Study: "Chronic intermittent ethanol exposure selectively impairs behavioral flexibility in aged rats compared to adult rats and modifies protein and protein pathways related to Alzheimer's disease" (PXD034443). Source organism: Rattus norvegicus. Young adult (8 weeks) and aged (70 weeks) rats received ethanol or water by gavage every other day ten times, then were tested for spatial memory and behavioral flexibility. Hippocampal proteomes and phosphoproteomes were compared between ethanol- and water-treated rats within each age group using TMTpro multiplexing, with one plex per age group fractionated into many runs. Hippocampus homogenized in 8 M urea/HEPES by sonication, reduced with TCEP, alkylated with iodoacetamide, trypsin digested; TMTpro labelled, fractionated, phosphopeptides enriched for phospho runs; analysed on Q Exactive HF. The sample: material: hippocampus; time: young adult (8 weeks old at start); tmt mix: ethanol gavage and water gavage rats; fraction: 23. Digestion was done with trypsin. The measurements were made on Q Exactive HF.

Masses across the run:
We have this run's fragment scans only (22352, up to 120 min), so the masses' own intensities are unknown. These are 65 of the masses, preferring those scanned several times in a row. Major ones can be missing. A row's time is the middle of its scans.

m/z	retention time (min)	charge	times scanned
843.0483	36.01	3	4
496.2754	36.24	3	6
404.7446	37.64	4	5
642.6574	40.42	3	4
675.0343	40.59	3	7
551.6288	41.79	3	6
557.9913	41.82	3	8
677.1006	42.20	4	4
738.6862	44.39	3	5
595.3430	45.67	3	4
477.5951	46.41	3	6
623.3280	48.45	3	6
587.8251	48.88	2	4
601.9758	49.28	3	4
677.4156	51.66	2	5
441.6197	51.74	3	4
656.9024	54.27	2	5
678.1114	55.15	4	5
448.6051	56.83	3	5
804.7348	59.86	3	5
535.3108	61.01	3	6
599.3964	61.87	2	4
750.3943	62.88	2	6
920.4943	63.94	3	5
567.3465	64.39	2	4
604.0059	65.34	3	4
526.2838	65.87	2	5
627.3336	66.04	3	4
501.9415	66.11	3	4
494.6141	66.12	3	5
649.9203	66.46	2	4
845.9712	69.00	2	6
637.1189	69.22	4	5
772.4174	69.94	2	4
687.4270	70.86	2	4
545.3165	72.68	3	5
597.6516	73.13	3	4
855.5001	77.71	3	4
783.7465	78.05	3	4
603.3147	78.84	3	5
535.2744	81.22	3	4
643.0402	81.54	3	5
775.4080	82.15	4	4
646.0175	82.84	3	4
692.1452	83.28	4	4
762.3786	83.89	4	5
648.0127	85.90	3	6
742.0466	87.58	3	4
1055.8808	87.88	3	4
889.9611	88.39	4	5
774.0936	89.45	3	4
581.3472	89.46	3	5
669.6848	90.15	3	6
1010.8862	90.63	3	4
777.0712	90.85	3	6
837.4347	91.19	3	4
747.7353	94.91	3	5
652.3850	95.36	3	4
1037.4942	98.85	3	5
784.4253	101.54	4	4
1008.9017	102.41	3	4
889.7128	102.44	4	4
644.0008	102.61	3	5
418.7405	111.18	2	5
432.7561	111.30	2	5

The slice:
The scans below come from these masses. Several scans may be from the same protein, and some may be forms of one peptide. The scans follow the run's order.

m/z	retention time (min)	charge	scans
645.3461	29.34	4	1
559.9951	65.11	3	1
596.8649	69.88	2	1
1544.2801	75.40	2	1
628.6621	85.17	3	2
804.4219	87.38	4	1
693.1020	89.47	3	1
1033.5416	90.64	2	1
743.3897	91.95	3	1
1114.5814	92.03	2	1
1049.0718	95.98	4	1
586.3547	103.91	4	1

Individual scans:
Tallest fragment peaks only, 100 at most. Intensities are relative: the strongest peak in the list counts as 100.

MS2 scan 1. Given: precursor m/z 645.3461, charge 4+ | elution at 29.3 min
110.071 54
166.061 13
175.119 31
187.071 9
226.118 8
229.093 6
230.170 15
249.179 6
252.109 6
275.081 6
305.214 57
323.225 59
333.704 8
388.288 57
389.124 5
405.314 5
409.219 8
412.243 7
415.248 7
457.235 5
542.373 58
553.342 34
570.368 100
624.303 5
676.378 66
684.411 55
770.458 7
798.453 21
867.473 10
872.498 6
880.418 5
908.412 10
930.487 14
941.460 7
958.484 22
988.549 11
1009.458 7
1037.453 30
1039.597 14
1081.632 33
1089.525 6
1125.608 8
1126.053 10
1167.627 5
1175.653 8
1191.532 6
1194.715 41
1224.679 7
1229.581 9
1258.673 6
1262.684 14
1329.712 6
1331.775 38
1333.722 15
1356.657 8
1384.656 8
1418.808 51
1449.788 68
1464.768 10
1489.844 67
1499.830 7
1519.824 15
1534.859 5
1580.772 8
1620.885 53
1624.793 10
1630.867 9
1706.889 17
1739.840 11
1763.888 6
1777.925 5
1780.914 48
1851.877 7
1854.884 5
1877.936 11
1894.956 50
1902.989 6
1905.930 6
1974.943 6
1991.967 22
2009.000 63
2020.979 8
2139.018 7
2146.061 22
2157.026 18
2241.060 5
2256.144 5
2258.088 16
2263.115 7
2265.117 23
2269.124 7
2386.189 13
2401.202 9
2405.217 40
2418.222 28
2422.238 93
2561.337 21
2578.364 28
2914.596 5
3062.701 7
Top hit: (tmtpro)-K(tmtpro)HNNC(cam)MASHLTPAVYAR (highly likely, 90%)
Fragment assignments:
m/z 175.119: y1
m/z 409.219: y3
m/z 676.378: y6
m/z 1262.684: b5
m/z 1464.768: b7
m/z 1902.989: b11
m/z 872.498: y8-H2O
m/z 1167.627: y11-H2O
m/z 2578.364: precursor
m/z 110.071: Imm-H
m/z 305.214: cleaved tag

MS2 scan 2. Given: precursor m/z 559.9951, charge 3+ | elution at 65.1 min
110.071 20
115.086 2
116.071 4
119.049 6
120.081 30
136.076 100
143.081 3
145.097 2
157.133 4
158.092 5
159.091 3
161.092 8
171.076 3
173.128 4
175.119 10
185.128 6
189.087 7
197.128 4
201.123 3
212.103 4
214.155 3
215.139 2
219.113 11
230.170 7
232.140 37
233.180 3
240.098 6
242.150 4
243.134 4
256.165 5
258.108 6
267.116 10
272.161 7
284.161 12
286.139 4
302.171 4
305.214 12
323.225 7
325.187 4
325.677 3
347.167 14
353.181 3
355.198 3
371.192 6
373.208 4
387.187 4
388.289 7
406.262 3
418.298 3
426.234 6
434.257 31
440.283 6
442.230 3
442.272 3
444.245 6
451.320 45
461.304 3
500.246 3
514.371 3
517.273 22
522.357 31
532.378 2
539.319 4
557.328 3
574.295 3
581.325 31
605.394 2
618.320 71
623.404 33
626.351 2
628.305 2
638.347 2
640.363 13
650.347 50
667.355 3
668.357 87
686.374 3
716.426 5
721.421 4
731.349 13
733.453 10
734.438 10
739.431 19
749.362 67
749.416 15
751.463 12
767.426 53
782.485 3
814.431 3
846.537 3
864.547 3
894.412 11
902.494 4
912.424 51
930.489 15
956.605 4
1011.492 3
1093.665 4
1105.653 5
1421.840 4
Top hit: TSLAALEQIQTAK(tmtpro) (almost certain, 99%)
Fragment assignments:
m/z 451.320: y1
m/z 522.357: y2
m/z 623.404: y3
m/z 751.463: y4
m/z 864.547: y5
m/z 189.087: b2
m/z 302.171: b3
m/z 373.208: b4
m/z 444.245: b5
m/z 557.328: b6
m/z 686.374: b7
m/z 814.431: b8
m/z 605.394: y3-H2O
m/z 733.453: y4-H2O
m/z 734.438: y4-NH3
m/z 846.537: y5-H2O
m/z 171.076: b2-H2O
m/z 284.161: b3-H2O
m/z 355.198: b4-H2O
m/z 426.234: b5-H2O
m/z 539.319: b6-H2O
m/z 668.357: b7-H2O
m/z 161.092: a2
m/z 256.165: LAA internal
m/z 272.161: SLA internal
m/z 353.181: LEQ-H2O internal
m/z 371.192: LEQ internal
m/z 442.230: ALEQ internal
m/z 305.214: cleaved tag

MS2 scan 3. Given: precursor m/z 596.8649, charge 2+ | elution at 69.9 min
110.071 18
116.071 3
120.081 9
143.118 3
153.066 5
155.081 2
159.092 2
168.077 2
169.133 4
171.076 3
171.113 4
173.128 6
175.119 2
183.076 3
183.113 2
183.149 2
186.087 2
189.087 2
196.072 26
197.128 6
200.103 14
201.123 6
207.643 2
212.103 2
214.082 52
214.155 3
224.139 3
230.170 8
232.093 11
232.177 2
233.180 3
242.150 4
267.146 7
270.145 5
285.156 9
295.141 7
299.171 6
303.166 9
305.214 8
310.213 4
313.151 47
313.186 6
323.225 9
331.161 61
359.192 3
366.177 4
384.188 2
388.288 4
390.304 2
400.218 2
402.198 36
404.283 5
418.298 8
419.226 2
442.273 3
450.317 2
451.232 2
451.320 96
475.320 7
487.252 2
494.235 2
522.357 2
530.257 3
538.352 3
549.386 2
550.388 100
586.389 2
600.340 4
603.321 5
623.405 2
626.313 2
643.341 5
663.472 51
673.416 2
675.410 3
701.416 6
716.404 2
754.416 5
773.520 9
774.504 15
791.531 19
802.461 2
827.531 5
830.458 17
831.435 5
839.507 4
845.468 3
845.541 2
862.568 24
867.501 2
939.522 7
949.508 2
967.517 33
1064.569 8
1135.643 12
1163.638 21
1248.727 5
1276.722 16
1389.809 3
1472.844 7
Top hit: TSAAAALGVK(tmtpro) (about even, 50%); else TSAAAAGLVK(tmtpro) (about even, 45%)
Fragment assignments for the leading candidate:
m/z 451.320: y1
m/z 550.388: y2
m/z 791.531: y5
m/z 862.568: y6
m/z 189.087: b2
m/z 331.161: b4
m/z 402.198: b5
m/z 643.341: b8
m/z 774.504: y5-NH3
m/z 845.541: y6-NH3
m/z 171.076: b2-H2O
m/z 313.151: b4-H2O
m/z 384.188: b5-H2O
m/z 303.166: a4
m/z 143.118: LG-CO internal
m/z 171.113: LG internal
m/z 242.150: ALG internal
m/z 285.156: AAAA internal
m/z 313.186: AALG internal
m/z 305.214: cleaved tag

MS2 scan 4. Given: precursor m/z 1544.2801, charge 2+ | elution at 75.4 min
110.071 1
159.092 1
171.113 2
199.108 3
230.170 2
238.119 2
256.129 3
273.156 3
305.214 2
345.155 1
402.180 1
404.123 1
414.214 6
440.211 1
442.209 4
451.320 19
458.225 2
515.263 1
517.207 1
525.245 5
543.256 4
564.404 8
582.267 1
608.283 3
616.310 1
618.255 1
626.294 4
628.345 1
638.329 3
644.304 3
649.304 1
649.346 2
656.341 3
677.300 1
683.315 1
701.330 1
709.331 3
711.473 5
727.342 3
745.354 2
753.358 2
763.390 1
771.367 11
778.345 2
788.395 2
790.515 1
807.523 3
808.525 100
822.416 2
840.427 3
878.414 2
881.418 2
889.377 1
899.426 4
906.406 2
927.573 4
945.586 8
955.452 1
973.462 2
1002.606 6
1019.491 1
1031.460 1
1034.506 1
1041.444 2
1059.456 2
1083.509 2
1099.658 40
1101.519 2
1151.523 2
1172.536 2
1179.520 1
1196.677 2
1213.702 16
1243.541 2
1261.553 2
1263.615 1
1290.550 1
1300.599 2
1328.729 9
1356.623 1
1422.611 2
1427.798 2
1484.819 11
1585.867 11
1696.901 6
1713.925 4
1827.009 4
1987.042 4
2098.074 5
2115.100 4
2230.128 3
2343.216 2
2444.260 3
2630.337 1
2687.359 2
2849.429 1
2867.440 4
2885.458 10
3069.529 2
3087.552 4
Top hit: TTPTGWTLDQC(cam)IQTGVDNPGHPFIK(tmtpro) (almost certain, 99%)
Fragment assignments:
m/z 451.320: y1
m/z 564.404: y2
m/z 711.473: y3
m/z 808.525: y4
m/z 945.586: y5
m/z 1002.606: y6
m/z 1099.658: y7
m/z 1213.702: y8
m/z 1328.729: y9
m/z 1427.798: y10
m/z 1484.819: y11
m/z 1585.867: y12
m/z 1713.925: y13
m/z 1827.009: y14
m/z 1987.042: y15
m/z 2115.100: y16
m/z 2230.128: y17
m/z 2343.216: y18
m/z 2444.260: y19
m/z 2630.337: y20
m/z 2687.359: y21
m/z 2885.458: y23
m/z 458.225: b5
m/z 644.304: b6
m/z 745.354: b7
m/z 973.462: b9
m/z 1101.519: b10
m/z 1261.553: b11
m/z 790.515: y4-H2O
m/z 1196.677: y8-NH3
m/z 1696.901: y13-NH3
m/z 2098.074: y16-NH3
m/z 2867.440: y23-H2O
m/z 440.211: b5-H2O
m/z 626.294: b6-H2O
m/z 727.342: b7-H2O
m/z 840.427: b8-H2O
m/z 955.452: b9-H2O
m/z 1083.509: b10-H2O
m/z 1243.541: b11-H2O
m/z 1356.623: b12-H2O
m/z 616.310: a6
m/z 3087.552: precursor
m/z 171.113: TP-CO internal
m/z 199.108: TP internal
m/z 238.119: PTG-H2O internal
m/z 256.129: PTG internal
m/z 345.155: TGW internal
m/z 402.180: QC(cam)I internal
m/z 404.123: DQC(cam) internal
m/z 442.209: PTGW internal
m/z 517.207: LDQC(cam) internal
m/z 543.256: PTGWT internal
m/z 649.346: PGHPFI internal
m/z 656.341: PTGWTL internal
m/z 110.071: Imm-H
m/z 159.092: Imm-W
m/z 305.214: cleaved tag

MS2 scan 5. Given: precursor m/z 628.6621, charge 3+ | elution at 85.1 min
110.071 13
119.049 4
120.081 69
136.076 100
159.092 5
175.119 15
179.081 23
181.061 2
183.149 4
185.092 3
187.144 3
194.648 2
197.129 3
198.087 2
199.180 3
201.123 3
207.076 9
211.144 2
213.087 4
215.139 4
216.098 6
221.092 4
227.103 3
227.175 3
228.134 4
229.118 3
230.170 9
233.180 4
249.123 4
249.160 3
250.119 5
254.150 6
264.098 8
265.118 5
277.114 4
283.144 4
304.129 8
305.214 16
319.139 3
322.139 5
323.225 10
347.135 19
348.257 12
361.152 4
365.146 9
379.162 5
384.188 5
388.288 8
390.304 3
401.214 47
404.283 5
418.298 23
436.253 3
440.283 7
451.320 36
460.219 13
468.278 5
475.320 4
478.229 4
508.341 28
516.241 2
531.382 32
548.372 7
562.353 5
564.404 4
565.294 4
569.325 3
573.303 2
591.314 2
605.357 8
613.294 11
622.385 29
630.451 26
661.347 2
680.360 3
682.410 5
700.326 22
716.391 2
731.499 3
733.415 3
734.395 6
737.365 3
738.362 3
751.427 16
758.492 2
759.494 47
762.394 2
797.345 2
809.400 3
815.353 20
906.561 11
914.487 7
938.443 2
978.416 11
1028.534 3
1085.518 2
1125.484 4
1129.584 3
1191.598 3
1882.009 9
Top hit: (tmtpro)-LLVEFYDSPDPER (almost certain, 99%)
Fragment assignments:
m/z 175.119: y1
m/z 401.214: y3
m/z 516.241: y4
m/z 613.294: y5
m/z 700.326: y6
m/z 815.353: y7
m/z 978.416: y8
m/z 1125.484: y9
m/z 418.298: b1
m/z 531.382: b2
m/z 630.451: b3
m/z 759.494: b4
m/z 906.561: b5
m/z 384.188: y3-NH3
m/z 797.345: y7-H2O
m/z 390.304: a1
m/z 731.499: a4
m/z 185.092: SP internal
m/z 201.123: VE-CO internal
m/z 213.087: PD internal
m/z 227.103: PE internal
m/z 229.118: VE internal
m/z 120.081: Imm-F
m/z 136.076: Imm-Y
m/z 305.214: cleaved tag

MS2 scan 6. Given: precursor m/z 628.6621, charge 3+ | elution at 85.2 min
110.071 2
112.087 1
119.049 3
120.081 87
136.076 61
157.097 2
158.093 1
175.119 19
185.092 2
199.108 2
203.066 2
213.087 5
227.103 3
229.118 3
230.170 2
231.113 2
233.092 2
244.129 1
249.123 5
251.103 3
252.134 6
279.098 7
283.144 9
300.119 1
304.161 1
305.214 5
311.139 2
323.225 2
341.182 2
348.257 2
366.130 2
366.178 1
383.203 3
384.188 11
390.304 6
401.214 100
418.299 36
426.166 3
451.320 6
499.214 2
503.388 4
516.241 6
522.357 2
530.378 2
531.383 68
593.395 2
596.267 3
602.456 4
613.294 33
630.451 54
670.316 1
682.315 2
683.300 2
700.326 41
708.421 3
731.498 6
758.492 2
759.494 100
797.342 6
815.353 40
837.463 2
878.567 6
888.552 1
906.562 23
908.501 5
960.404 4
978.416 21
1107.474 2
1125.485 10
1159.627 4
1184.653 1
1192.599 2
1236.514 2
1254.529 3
The same precursor as scan 5 and at about the same time. The peaks in common include scan 5's y1, y3, y4, y5, y6, y7, y8 and y9.
Top hit: (tmtpro)-LLVEFYDSPDPER (almost certain, 99%)
Fragment assignments:
m/z 175.119: y1
m/z 304.161: y2
m/z 401.214: y3
m/z 516.241: y4
m/z 613.294: y5
m/z 700.326: y6
m/z 815.353: y7
m/z 978.416: y8
m/z 1125.485: y9
m/z 1254.529: y10
m/z 418.299: b1
m/z 531.383: b2
m/z 630.451: b3
m/z 759.494: b4
m/z 906.562: b5
m/z 1184.653: b7
m/z 158.093: y1-NH3
m/z 383.203: y3-H2O
m/z 384.188: y3-NH3
m/z 499.214: y4-NH3
m/z 596.267: y5-NH3
m/z 682.315: y6-H2O
m/z 683.300: y6-NH3
m/z 797.342: y7-H2O
m/z 960.404: y8-H2O
m/z 1107.474: y9-H2O
m/z 1236.514: y10-H2O
m/z 888.552: b5-H2O
m/z 390.304: a1
m/z 503.388: a2
m/z 602.456: a3
m/z 731.498: a4
m/z 878.567: a5
m/z 157.097: SP-CO internal
m/z 185.092: SP internal
m/z 199.108: PE-CO internal
m/z 203.066: DS internal
m/z 213.087: PD internal
m/z 227.103: PE internal
m/z 229.118: VE internal
m/z 251.103: YD-CO internal
m/z 279.098: YD internal
m/z 283.144: FY-CO internal
m/z 300.119: DSP internal
m/z 311.139: FY internal
m/z 366.130: YDS internal
m/z 426.166: FYD internal
m/z 112.087: Imm-R-NH3
m/z 120.081: Imm-F
m/z 136.076: Imm-Y
m/z 305.214: cleaved tag

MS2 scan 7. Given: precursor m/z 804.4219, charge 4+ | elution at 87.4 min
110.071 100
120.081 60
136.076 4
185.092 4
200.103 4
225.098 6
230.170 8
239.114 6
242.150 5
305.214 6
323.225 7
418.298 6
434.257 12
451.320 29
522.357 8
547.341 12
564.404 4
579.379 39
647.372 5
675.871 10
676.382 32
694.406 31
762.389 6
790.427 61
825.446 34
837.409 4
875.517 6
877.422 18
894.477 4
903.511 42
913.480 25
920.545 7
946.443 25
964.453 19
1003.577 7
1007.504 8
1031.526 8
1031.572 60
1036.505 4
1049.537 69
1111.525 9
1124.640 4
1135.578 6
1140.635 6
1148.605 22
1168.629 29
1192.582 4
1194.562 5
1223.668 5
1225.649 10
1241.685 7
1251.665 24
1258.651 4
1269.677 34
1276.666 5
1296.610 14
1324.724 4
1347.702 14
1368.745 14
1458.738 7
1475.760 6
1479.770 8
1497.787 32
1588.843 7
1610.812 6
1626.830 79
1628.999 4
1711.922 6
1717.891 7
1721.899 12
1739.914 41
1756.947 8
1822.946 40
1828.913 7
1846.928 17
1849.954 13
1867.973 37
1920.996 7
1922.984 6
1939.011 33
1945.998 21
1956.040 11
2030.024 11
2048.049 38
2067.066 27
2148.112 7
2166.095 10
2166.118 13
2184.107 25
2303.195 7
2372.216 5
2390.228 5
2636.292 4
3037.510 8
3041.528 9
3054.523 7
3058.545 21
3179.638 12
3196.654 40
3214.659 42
Top hit: (tmtpro)-ELENLQHTVEELQAQVHSMDGAK(tmtpro) (almost certain, 99%)
Fragment assignments:
m/z 451.320: y1
m/z 522.357: y2
m/z 579.379: y3
m/z 694.406: y4
m/z 825.446: y5
m/z 1049.537: y7
m/z 1148.605: y8
m/z 1276.666: y9
m/z 1347.702: y10
m/z 1475.760: y11
m/z 1588.843: y12
m/z 1717.891: y13
m/z 1846.928: y14
m/z 1945.998: y15
m/z 2184.107: y17
m/z 434.257: b1
m/z 547.341: b2
m/z 676.382: b3
m/z 790.427: b4
m/z 903.511: b5
m/z 1031.572: b6
m/z 1168.629: b7
m/z 1269.677: b8
m/z 1368.745: b9
m/z 1497.787: b10
m/z 1626.830: b11
m/z 1739.914: b12
m/z 1867.973: b13
m/z 1939.011: b14
m/z 2067.066: b15
m/z 2166.118: b16
m/z 2303.195: b17
m/z 2390.228: b18
m/z 2636.292: b20
m/z 1031.526: y7-H2O
m/z 1258.651: y9-H2O
m/z 1458.738: y11-NH3
m/z 1828.913: y14-H2O
m/z 2030.024: y16-NH3
m/z 2166.095: y17-H2O
m/z 1251.665: b8-H2O
m/z 675.871: b9-H2O++
m/z 1479.770: b10-H2O
m/z 1721.899: b12-H2O
m/z 1849.954: b13-H2O
m/z 1920.996: b14-H2O
m/z 2148.112: b16-H2O
m/z 2372.216: b18-H2O
m/z 875.517: a5
m/z 1003.577: a6
m/z 1140.635: a7
m/z 1241.685: a8
m/z 1711.922: a12
m/z 3214.659: precursor
m/z 200.103: QA internal
m/z 225.098: HS internal
m/z 239.114: HT internal
m/z 242.150: LQ internal
m/z 110.071: Imm-H
m/z 305.214: cleaved tag

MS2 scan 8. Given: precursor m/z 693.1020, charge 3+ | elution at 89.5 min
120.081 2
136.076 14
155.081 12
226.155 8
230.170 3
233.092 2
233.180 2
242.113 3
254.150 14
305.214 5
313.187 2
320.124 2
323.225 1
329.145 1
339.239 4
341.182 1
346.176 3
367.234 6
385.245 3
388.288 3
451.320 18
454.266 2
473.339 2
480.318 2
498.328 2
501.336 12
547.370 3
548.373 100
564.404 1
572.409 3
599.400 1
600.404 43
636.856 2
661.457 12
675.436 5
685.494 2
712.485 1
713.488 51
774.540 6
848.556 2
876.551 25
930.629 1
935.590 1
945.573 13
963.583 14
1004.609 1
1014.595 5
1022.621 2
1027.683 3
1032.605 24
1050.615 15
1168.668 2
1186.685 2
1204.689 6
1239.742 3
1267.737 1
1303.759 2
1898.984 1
Top hit: (tmtpro)-PVVIYSSPGVLLPK(tmtpro) (almost certain, 99%)
Fragment assignments:
m/z 451.320: y1
m/z 548.373: y2
m/z 661.457: y3
m/z 774.540: y4
m/z 930.629: y6
m/z 1027.683: y7
m/z 501.336: b2
m/z 600.404: b3
m/z 713.488: b4
m/z 876.551: b5
m/z 963.583: b6
m/z 1050.615: b7
m/z 1204.689: b9
m/z 1303.759: b10
m/z 945.573: b6-H2O
m/z 1032.605: b7-H2O
m/z 1186.685: b9-H2O
m/z 473.339: a2
m/z 572.409: a3
m/z 685.494: a4
m/z 848.556: a5
m/z 935.590: a6
m/z 1022.621: a7
m/z 155.081: PG internal
m/z 242.113: SPG internal
m/z 254.150: PGV internal
m/z 329.145: SSPG internal
m/z 341.182: SPGV internal
m/z 367.234: PGVL internal
m/z 480.318: PGVLL internal
m/z 136.076: Imm-Y
m/z 305.214: cleaved tag

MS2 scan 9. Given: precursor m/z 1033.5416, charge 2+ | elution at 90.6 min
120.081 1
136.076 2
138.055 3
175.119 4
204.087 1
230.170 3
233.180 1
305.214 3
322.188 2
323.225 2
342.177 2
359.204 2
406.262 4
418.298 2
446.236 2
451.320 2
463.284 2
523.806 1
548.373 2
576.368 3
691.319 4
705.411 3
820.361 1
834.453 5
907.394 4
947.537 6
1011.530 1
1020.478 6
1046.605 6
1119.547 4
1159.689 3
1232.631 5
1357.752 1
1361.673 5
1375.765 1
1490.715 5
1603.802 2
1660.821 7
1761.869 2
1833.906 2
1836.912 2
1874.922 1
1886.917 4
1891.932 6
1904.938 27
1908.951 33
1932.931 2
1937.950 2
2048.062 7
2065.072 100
Top hit: (tmtpro)-TGLEELVLSEMNSPSR (almost certain, 99%)
Fragment assignments:
m/z 175.119: y1
m/z 359.204: y3
m/z 446.236: y4
m/z 691.319: y6
m/z 820.361: y7
m/z 907.394: y8
m/z 1020.478: y9
m/z 1119.547: y10
m/z 1232.631: y11
m/z 1361.673: y12
m/z 1490.715: y13
m/z 1603.802: y14
m/z 1660.821: y15
m/z 406.262: b1
m/z 463.284: b2
m/z 576.368: b3
m/z 705.411: b4
m/z 834.453: b5
m/z 947.537: b6
m/z 1046.605: b7
m/z 1159.689: b8
m/z 1375.765: b10
m/z 342.177: y3-NH3
m/z 1357.752: b10-H2O
m/z 1874.922: b15-NH3
m/z 548.373: a3
m/z 305.214: cleaved tag

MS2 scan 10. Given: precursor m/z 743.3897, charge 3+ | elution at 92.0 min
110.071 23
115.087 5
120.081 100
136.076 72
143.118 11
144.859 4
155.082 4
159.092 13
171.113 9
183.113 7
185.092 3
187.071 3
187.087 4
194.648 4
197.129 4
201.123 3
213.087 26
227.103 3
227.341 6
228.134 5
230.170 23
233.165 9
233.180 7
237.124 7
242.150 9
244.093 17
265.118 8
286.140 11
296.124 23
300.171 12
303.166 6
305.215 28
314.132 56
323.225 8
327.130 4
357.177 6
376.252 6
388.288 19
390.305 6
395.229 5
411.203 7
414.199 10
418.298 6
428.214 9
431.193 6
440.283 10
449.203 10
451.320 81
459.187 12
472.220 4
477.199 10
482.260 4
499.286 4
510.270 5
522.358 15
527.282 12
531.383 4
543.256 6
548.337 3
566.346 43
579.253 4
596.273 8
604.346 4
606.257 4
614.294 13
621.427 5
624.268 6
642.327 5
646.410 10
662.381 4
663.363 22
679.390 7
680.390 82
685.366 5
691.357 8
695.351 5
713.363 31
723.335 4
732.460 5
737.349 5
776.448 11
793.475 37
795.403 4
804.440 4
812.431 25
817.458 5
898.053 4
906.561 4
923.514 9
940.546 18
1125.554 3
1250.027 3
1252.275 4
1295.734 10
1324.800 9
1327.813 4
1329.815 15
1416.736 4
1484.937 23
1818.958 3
Top hit: VADQLWVPDTYFLNDK(tmtpro) (almost certain, 99%)
Fragment assignments:
m/z 451.320: y1
m/z 566.346: y2
m/z 680.390: y3
m/z 793.475: y4
m/z 940.546: y5
m/z 1416.736: y9
m/z 171.113: b2
m/z 286.140: b3
m/z 414.199: b4
m/z 527.282: b5
m/z 713.363: b6
m/z 812.431: b7
m/z 1125.554: b10
m/z 548.337: y2-H2O
m/z 662.381: y3-H2O
m/z 663.363: y3-NH3
m/z 776.448: y4-NH3
m/z 923.514: y5-NH3
m/z 695.351: b6-H2O
m/z 795.403: b7-NH3
m/z 143.118: a2
m/z 499.286: a5
m/z 685.366: a6
m/z 185.092: PD-CO internal
m/z 187.071: AD internal
m/z 197.129: VP internal
m/z 213.087: PD internal
m/z 228.134: LN internal
m/z 237.124: TY-CO internal
m/z 242.150: QL internal
m/z 244.093: DQ internal
m/z 265.118: TY internal
m/z 300.171: LW internal
m/z 357.177: DQL internal
m/z 428.214: ADQL internal
m/z 477.199: PDTY internal
m/z 543.256: DQLW internal
m/z 624.268: PDTYF internal
m/z 737.349: PDTYFL internal
m/z 120.081: Imm-F
m/z 136.076: Imm-Y
m/z 159.092: Imm-W
m/z 305.215: cleaved tag

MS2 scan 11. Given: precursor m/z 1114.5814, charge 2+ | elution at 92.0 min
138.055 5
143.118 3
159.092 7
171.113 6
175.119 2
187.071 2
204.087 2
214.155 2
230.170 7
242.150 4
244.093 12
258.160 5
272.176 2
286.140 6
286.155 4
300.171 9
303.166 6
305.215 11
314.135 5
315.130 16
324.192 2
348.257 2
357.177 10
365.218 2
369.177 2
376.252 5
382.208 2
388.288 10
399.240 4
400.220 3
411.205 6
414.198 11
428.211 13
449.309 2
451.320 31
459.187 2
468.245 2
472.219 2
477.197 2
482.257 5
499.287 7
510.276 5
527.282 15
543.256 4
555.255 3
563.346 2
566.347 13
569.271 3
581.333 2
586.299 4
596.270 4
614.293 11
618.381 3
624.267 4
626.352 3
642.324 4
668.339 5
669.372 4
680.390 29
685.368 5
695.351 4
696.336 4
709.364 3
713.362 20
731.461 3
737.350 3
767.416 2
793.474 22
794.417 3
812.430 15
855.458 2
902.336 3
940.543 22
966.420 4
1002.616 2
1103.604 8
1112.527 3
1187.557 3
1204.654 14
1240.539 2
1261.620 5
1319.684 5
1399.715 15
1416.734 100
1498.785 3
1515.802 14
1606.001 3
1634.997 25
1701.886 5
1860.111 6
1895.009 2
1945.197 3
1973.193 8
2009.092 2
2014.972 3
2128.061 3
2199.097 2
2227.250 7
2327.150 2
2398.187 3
Same neutral mass as scan 10, in a different charge state and at about the same time. The peaks in common include that scan's b6, b7, y1, y2, y3, y4, y5 and y9.
Top hit: VADQLWVPDTYFLNDK(tmtpro) (almost certain, 99%)
Fragment assignments:
m/z 451.320: y1
m/z 566.347: y2
m/z 680.390: y3
m/z 793.474: y4
m/z 940.543: y5
m/z 1103.604: y6
m/z 1204.654: y7
m/z 1319.684: y8
m/z 1416.734: y9
m/z 1515.802: y10
m/z 1701.886: y11
m/z 171.113: b2
m/z 286.140: b3
m/z 414.198: b4
m/z 527.282: b5
m/z 713.362: b6
m/z 812.430: b7
m/z 1399.715: y9-NH3
m/z 1498.785: y10-NH3
m/z 695.351: b6-H2O
m/z 696.336: b6-NH3
m/z 794.417: b7-H2O
m/z 143.118: a2
m/z 499.287: a5
m/z 685.368: a6
m/z 187.071: AD internal
m/z 214.155: QL-CO internal
m/z 242.150: QL internal
m/z 244.093: DQ internal
m/z 258.160: WV-CO internal
m/z 272.176: LW-CO internal
m/z 286.155: WV internal
m/z 300.171: LW internal
m/z 314.135: PDT internal
m/z 315.130: ADQ internal
m/z 357.177: DQL internal
m/z 399.240: LWV internal
m/z 428.211: ADQL internal
m/z 477.197: PDTY internal
m/z 543.256: DQLW internal
m/z 624.267: PDTYF internal
m/z 737.350: PDTYFL internal
m/z 159.092: Imm-W
m/z 305.215: cleaved tag

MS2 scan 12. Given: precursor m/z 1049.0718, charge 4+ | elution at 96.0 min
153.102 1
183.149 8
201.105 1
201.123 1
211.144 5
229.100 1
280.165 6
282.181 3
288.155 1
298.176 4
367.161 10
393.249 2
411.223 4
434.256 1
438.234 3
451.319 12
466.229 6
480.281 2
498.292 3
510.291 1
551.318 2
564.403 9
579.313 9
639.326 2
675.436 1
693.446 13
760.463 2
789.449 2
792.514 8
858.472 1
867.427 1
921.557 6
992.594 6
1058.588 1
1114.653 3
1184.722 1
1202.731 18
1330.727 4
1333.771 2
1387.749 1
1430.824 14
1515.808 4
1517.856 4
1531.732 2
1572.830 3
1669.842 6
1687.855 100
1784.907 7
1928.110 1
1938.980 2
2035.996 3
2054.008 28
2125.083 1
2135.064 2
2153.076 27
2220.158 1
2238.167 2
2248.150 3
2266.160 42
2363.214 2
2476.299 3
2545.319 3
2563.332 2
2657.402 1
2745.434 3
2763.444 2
Top hit: (tmtpro)-EAVRPSAVSEGQGDPPGDVLPISLSPMPLAEVELK(tmtpro) (almost certain, 99%)
Fragment assignments:
m/z 451.319: y1
m/z 564.403: y2
m/z 693.446: y3
m/z 792.514: y4
m/z 921.557: y5
m/z 992.594: y6
m/z 1202.731: y8
m/z 1333.771: y9
m/z 1430.824: y10
m/z 1517.856: y11
m/z 1928.110: y15
m/z 434.256: b1
m/z 760.463: b4
m/z 1114.653: b8
m/z 1330.727: b10
m/z 1387.749: b11
m/z 1515.808: b12
m/z 1572.830: b13
m/z 1687.855: b14
m/z 1784.907: b15
m/z 1938.980: b17
m/z 2054.008: b18
m/z 2153.076: b19
m/z 2266.160: b20
m/z 2363.214: b21
m/z 2476.299: b22
m/z 2563.332: b23
m/z 2763.444: b25
m/z 675.436: y3-H2O
m/z 1184.722: y8-H2O
m/z 1669.842: b14-H2O
m/z 2035.996: b18-H2O
m/z 2135.064: b19-H2O
m/z 2248.150: b20-H2O
m/z 2545.319: b23-H2O
m/z 2745.434: b25-H2O
m/z 2125.083: a19
m/z 2238.167: a20
m/z 183.149: LP-CO internal
m/z 201.105: PM-CO internal
m/z 201.123: IS internal
m/z 211.144: LP internal
m/z 229.100: PM internal
m/z 280.165: PIS-H2O internal
m/z 282.181: PLA internal
m/z 288.155: SLS internal
m/z 298.176: PIS internal
m/z 367.161: GDPP internal
m/z 411.223: PLAE internal
m/z 466.229: PPGDV internal
m/z 498.292: PISLS internal
m/z 510.291: PLAEV internal
m/z 579.313: PPGDVL internal

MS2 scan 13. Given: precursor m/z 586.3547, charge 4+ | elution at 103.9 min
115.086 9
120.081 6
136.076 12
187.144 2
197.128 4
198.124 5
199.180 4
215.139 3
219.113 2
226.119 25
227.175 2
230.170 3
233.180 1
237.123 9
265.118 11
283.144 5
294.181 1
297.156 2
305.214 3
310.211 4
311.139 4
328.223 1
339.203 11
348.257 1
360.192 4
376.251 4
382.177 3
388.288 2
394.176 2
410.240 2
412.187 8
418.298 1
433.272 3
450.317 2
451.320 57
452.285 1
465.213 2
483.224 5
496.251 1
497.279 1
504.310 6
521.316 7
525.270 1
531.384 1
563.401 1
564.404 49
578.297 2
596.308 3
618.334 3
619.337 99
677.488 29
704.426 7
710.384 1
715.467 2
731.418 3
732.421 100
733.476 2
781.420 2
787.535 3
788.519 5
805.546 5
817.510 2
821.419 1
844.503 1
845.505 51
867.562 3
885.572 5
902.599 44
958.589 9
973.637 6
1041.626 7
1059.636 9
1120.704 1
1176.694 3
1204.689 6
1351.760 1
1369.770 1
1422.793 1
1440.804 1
Top hit: (tmtpro)-AGADIIITYFAPQLLK(tmtpro) (almost certain, 99%)
Fragment assignments:
m/z 451.320: y1
m/z 564.404: y2
m/z 677.488: y3
m/z 805.546: y4
m/z 902.599: y5
m/z 973.637: y6
m/z 1120.704: y7
m/z 376.251: b1
m/z 433.272: b2
m/z 504.310: b3
m/z 619.337: b4
m/z 732.421: b5
m/z 845.505: b6
m/z 958.589: b7
m/z 1059.636: b8
m/z 1369.770: b10
m/z 1440.804: b11
m/z 787.535: y4-H2O
m/z 788.519: y4-NH3
m/z 885.572: y5-NH3
m/z 1041.626: b8-H2O
m/z 1204.689: b9-H2O
m/z 1351.760: b10-H2O
m/z 1422.793: b11-H2O
m/z 348.257: a1
m/z 704.426: a5
m/z 817.510: a6
m/z 187.144: IT-CO internal
m/z 197.128: IT-H2O internal
m/z 198.124: PQ-CO internal
m/z 199.180: II-CO internal
m/z 215.139: IT internal
m/z 219.113: FA internal
m/z 226.119: PQ internal
m/z 227.175: II internal
m/z 237.123: TY-CO internal
m/z 265.118: TY internal
m/z 283.144: YF-CO internal
m/z 297.156: APQ internal
m/z 310.211: IIT-H2O internal
m/z 311.139: YF internal
m/z 328.223: IIT internal
m/z 339.203: PQL internal
m/z 382.177: YFA internal
m/z 394.176: TYF-H2O internal
m/z 410.240: APQL internal
m/z 412.187: TYF internal
m/z 452.285: PQLL internal
m/z 483.224: TYFA internal
m/z 525.270: ITYF internal
m/z 120.081: Imm-F
m/z 136.076: Imm-Y
m/z 305.214: cleaved tag

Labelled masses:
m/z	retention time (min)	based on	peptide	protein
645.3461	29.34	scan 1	(tmtpro)-K(tmtpro)HNNC(cam)MASHLTPAVYAR	Ckmt1
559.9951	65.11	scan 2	TSLAALEQIQTAK(tmtpro)	Gripap1
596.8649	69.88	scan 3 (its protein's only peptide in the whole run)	TSAAAALGVK(tmtpro) (only a guess)	Myo5b, if the peptide is right (rests on one peptide)
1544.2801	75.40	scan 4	TTPTGWTLDQC(cam)IQTGVDNPGHPFIK(tmtpro)	Ckmt1
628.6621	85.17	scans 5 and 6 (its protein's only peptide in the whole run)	(tmtpro)-LLVEFYDSPDPER	Agpat5 (rests on one peptide)
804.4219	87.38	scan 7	(tmtpro)-ELENLQHTVEELQAQVHSMDGAK(tmtpro)	Gripap1
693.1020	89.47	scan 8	(tmtpro)-PVVIYSSPGVLLPK(tmtpro)	Crat
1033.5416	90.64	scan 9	(tmtpro)-TGLEELVLSEMNSPSR	Gripap1
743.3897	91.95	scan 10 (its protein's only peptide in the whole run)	VADQLWVPDTYFLNDK(tmtpro)	Gabrb2 (or a close relative) (rests on one peptide)
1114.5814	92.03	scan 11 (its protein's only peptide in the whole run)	VADQLWVPDTYFLNDK(tmtpro)	Gabrb2 (or a close relative) (rests on one peptide)
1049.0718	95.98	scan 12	(tmtpro)-EAVRPSAVSEGQGDPPGDVLPISLSPMPLAEVELK(tmtpro)	Gripap1
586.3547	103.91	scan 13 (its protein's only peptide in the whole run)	(tmtpro)-AGADIIITYFAPQLLK(tmtpro)	Alad (rests on one peptide)

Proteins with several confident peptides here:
- Scans 1 and 4: 2 peptides of Creatine kinase U-type, mitochondrial (Ckmt1, P25809). These scans cover residues 59-75 and 80-104 of its 418 residues.
- Scans 2, 7, 9 and 12: 4 peptides of GRIP1-associated protein 1 (Gripap1, Q9JHZ4). These scans cover residues 157-191, 336-348, 496-518 and 639-654 of its 837 residues.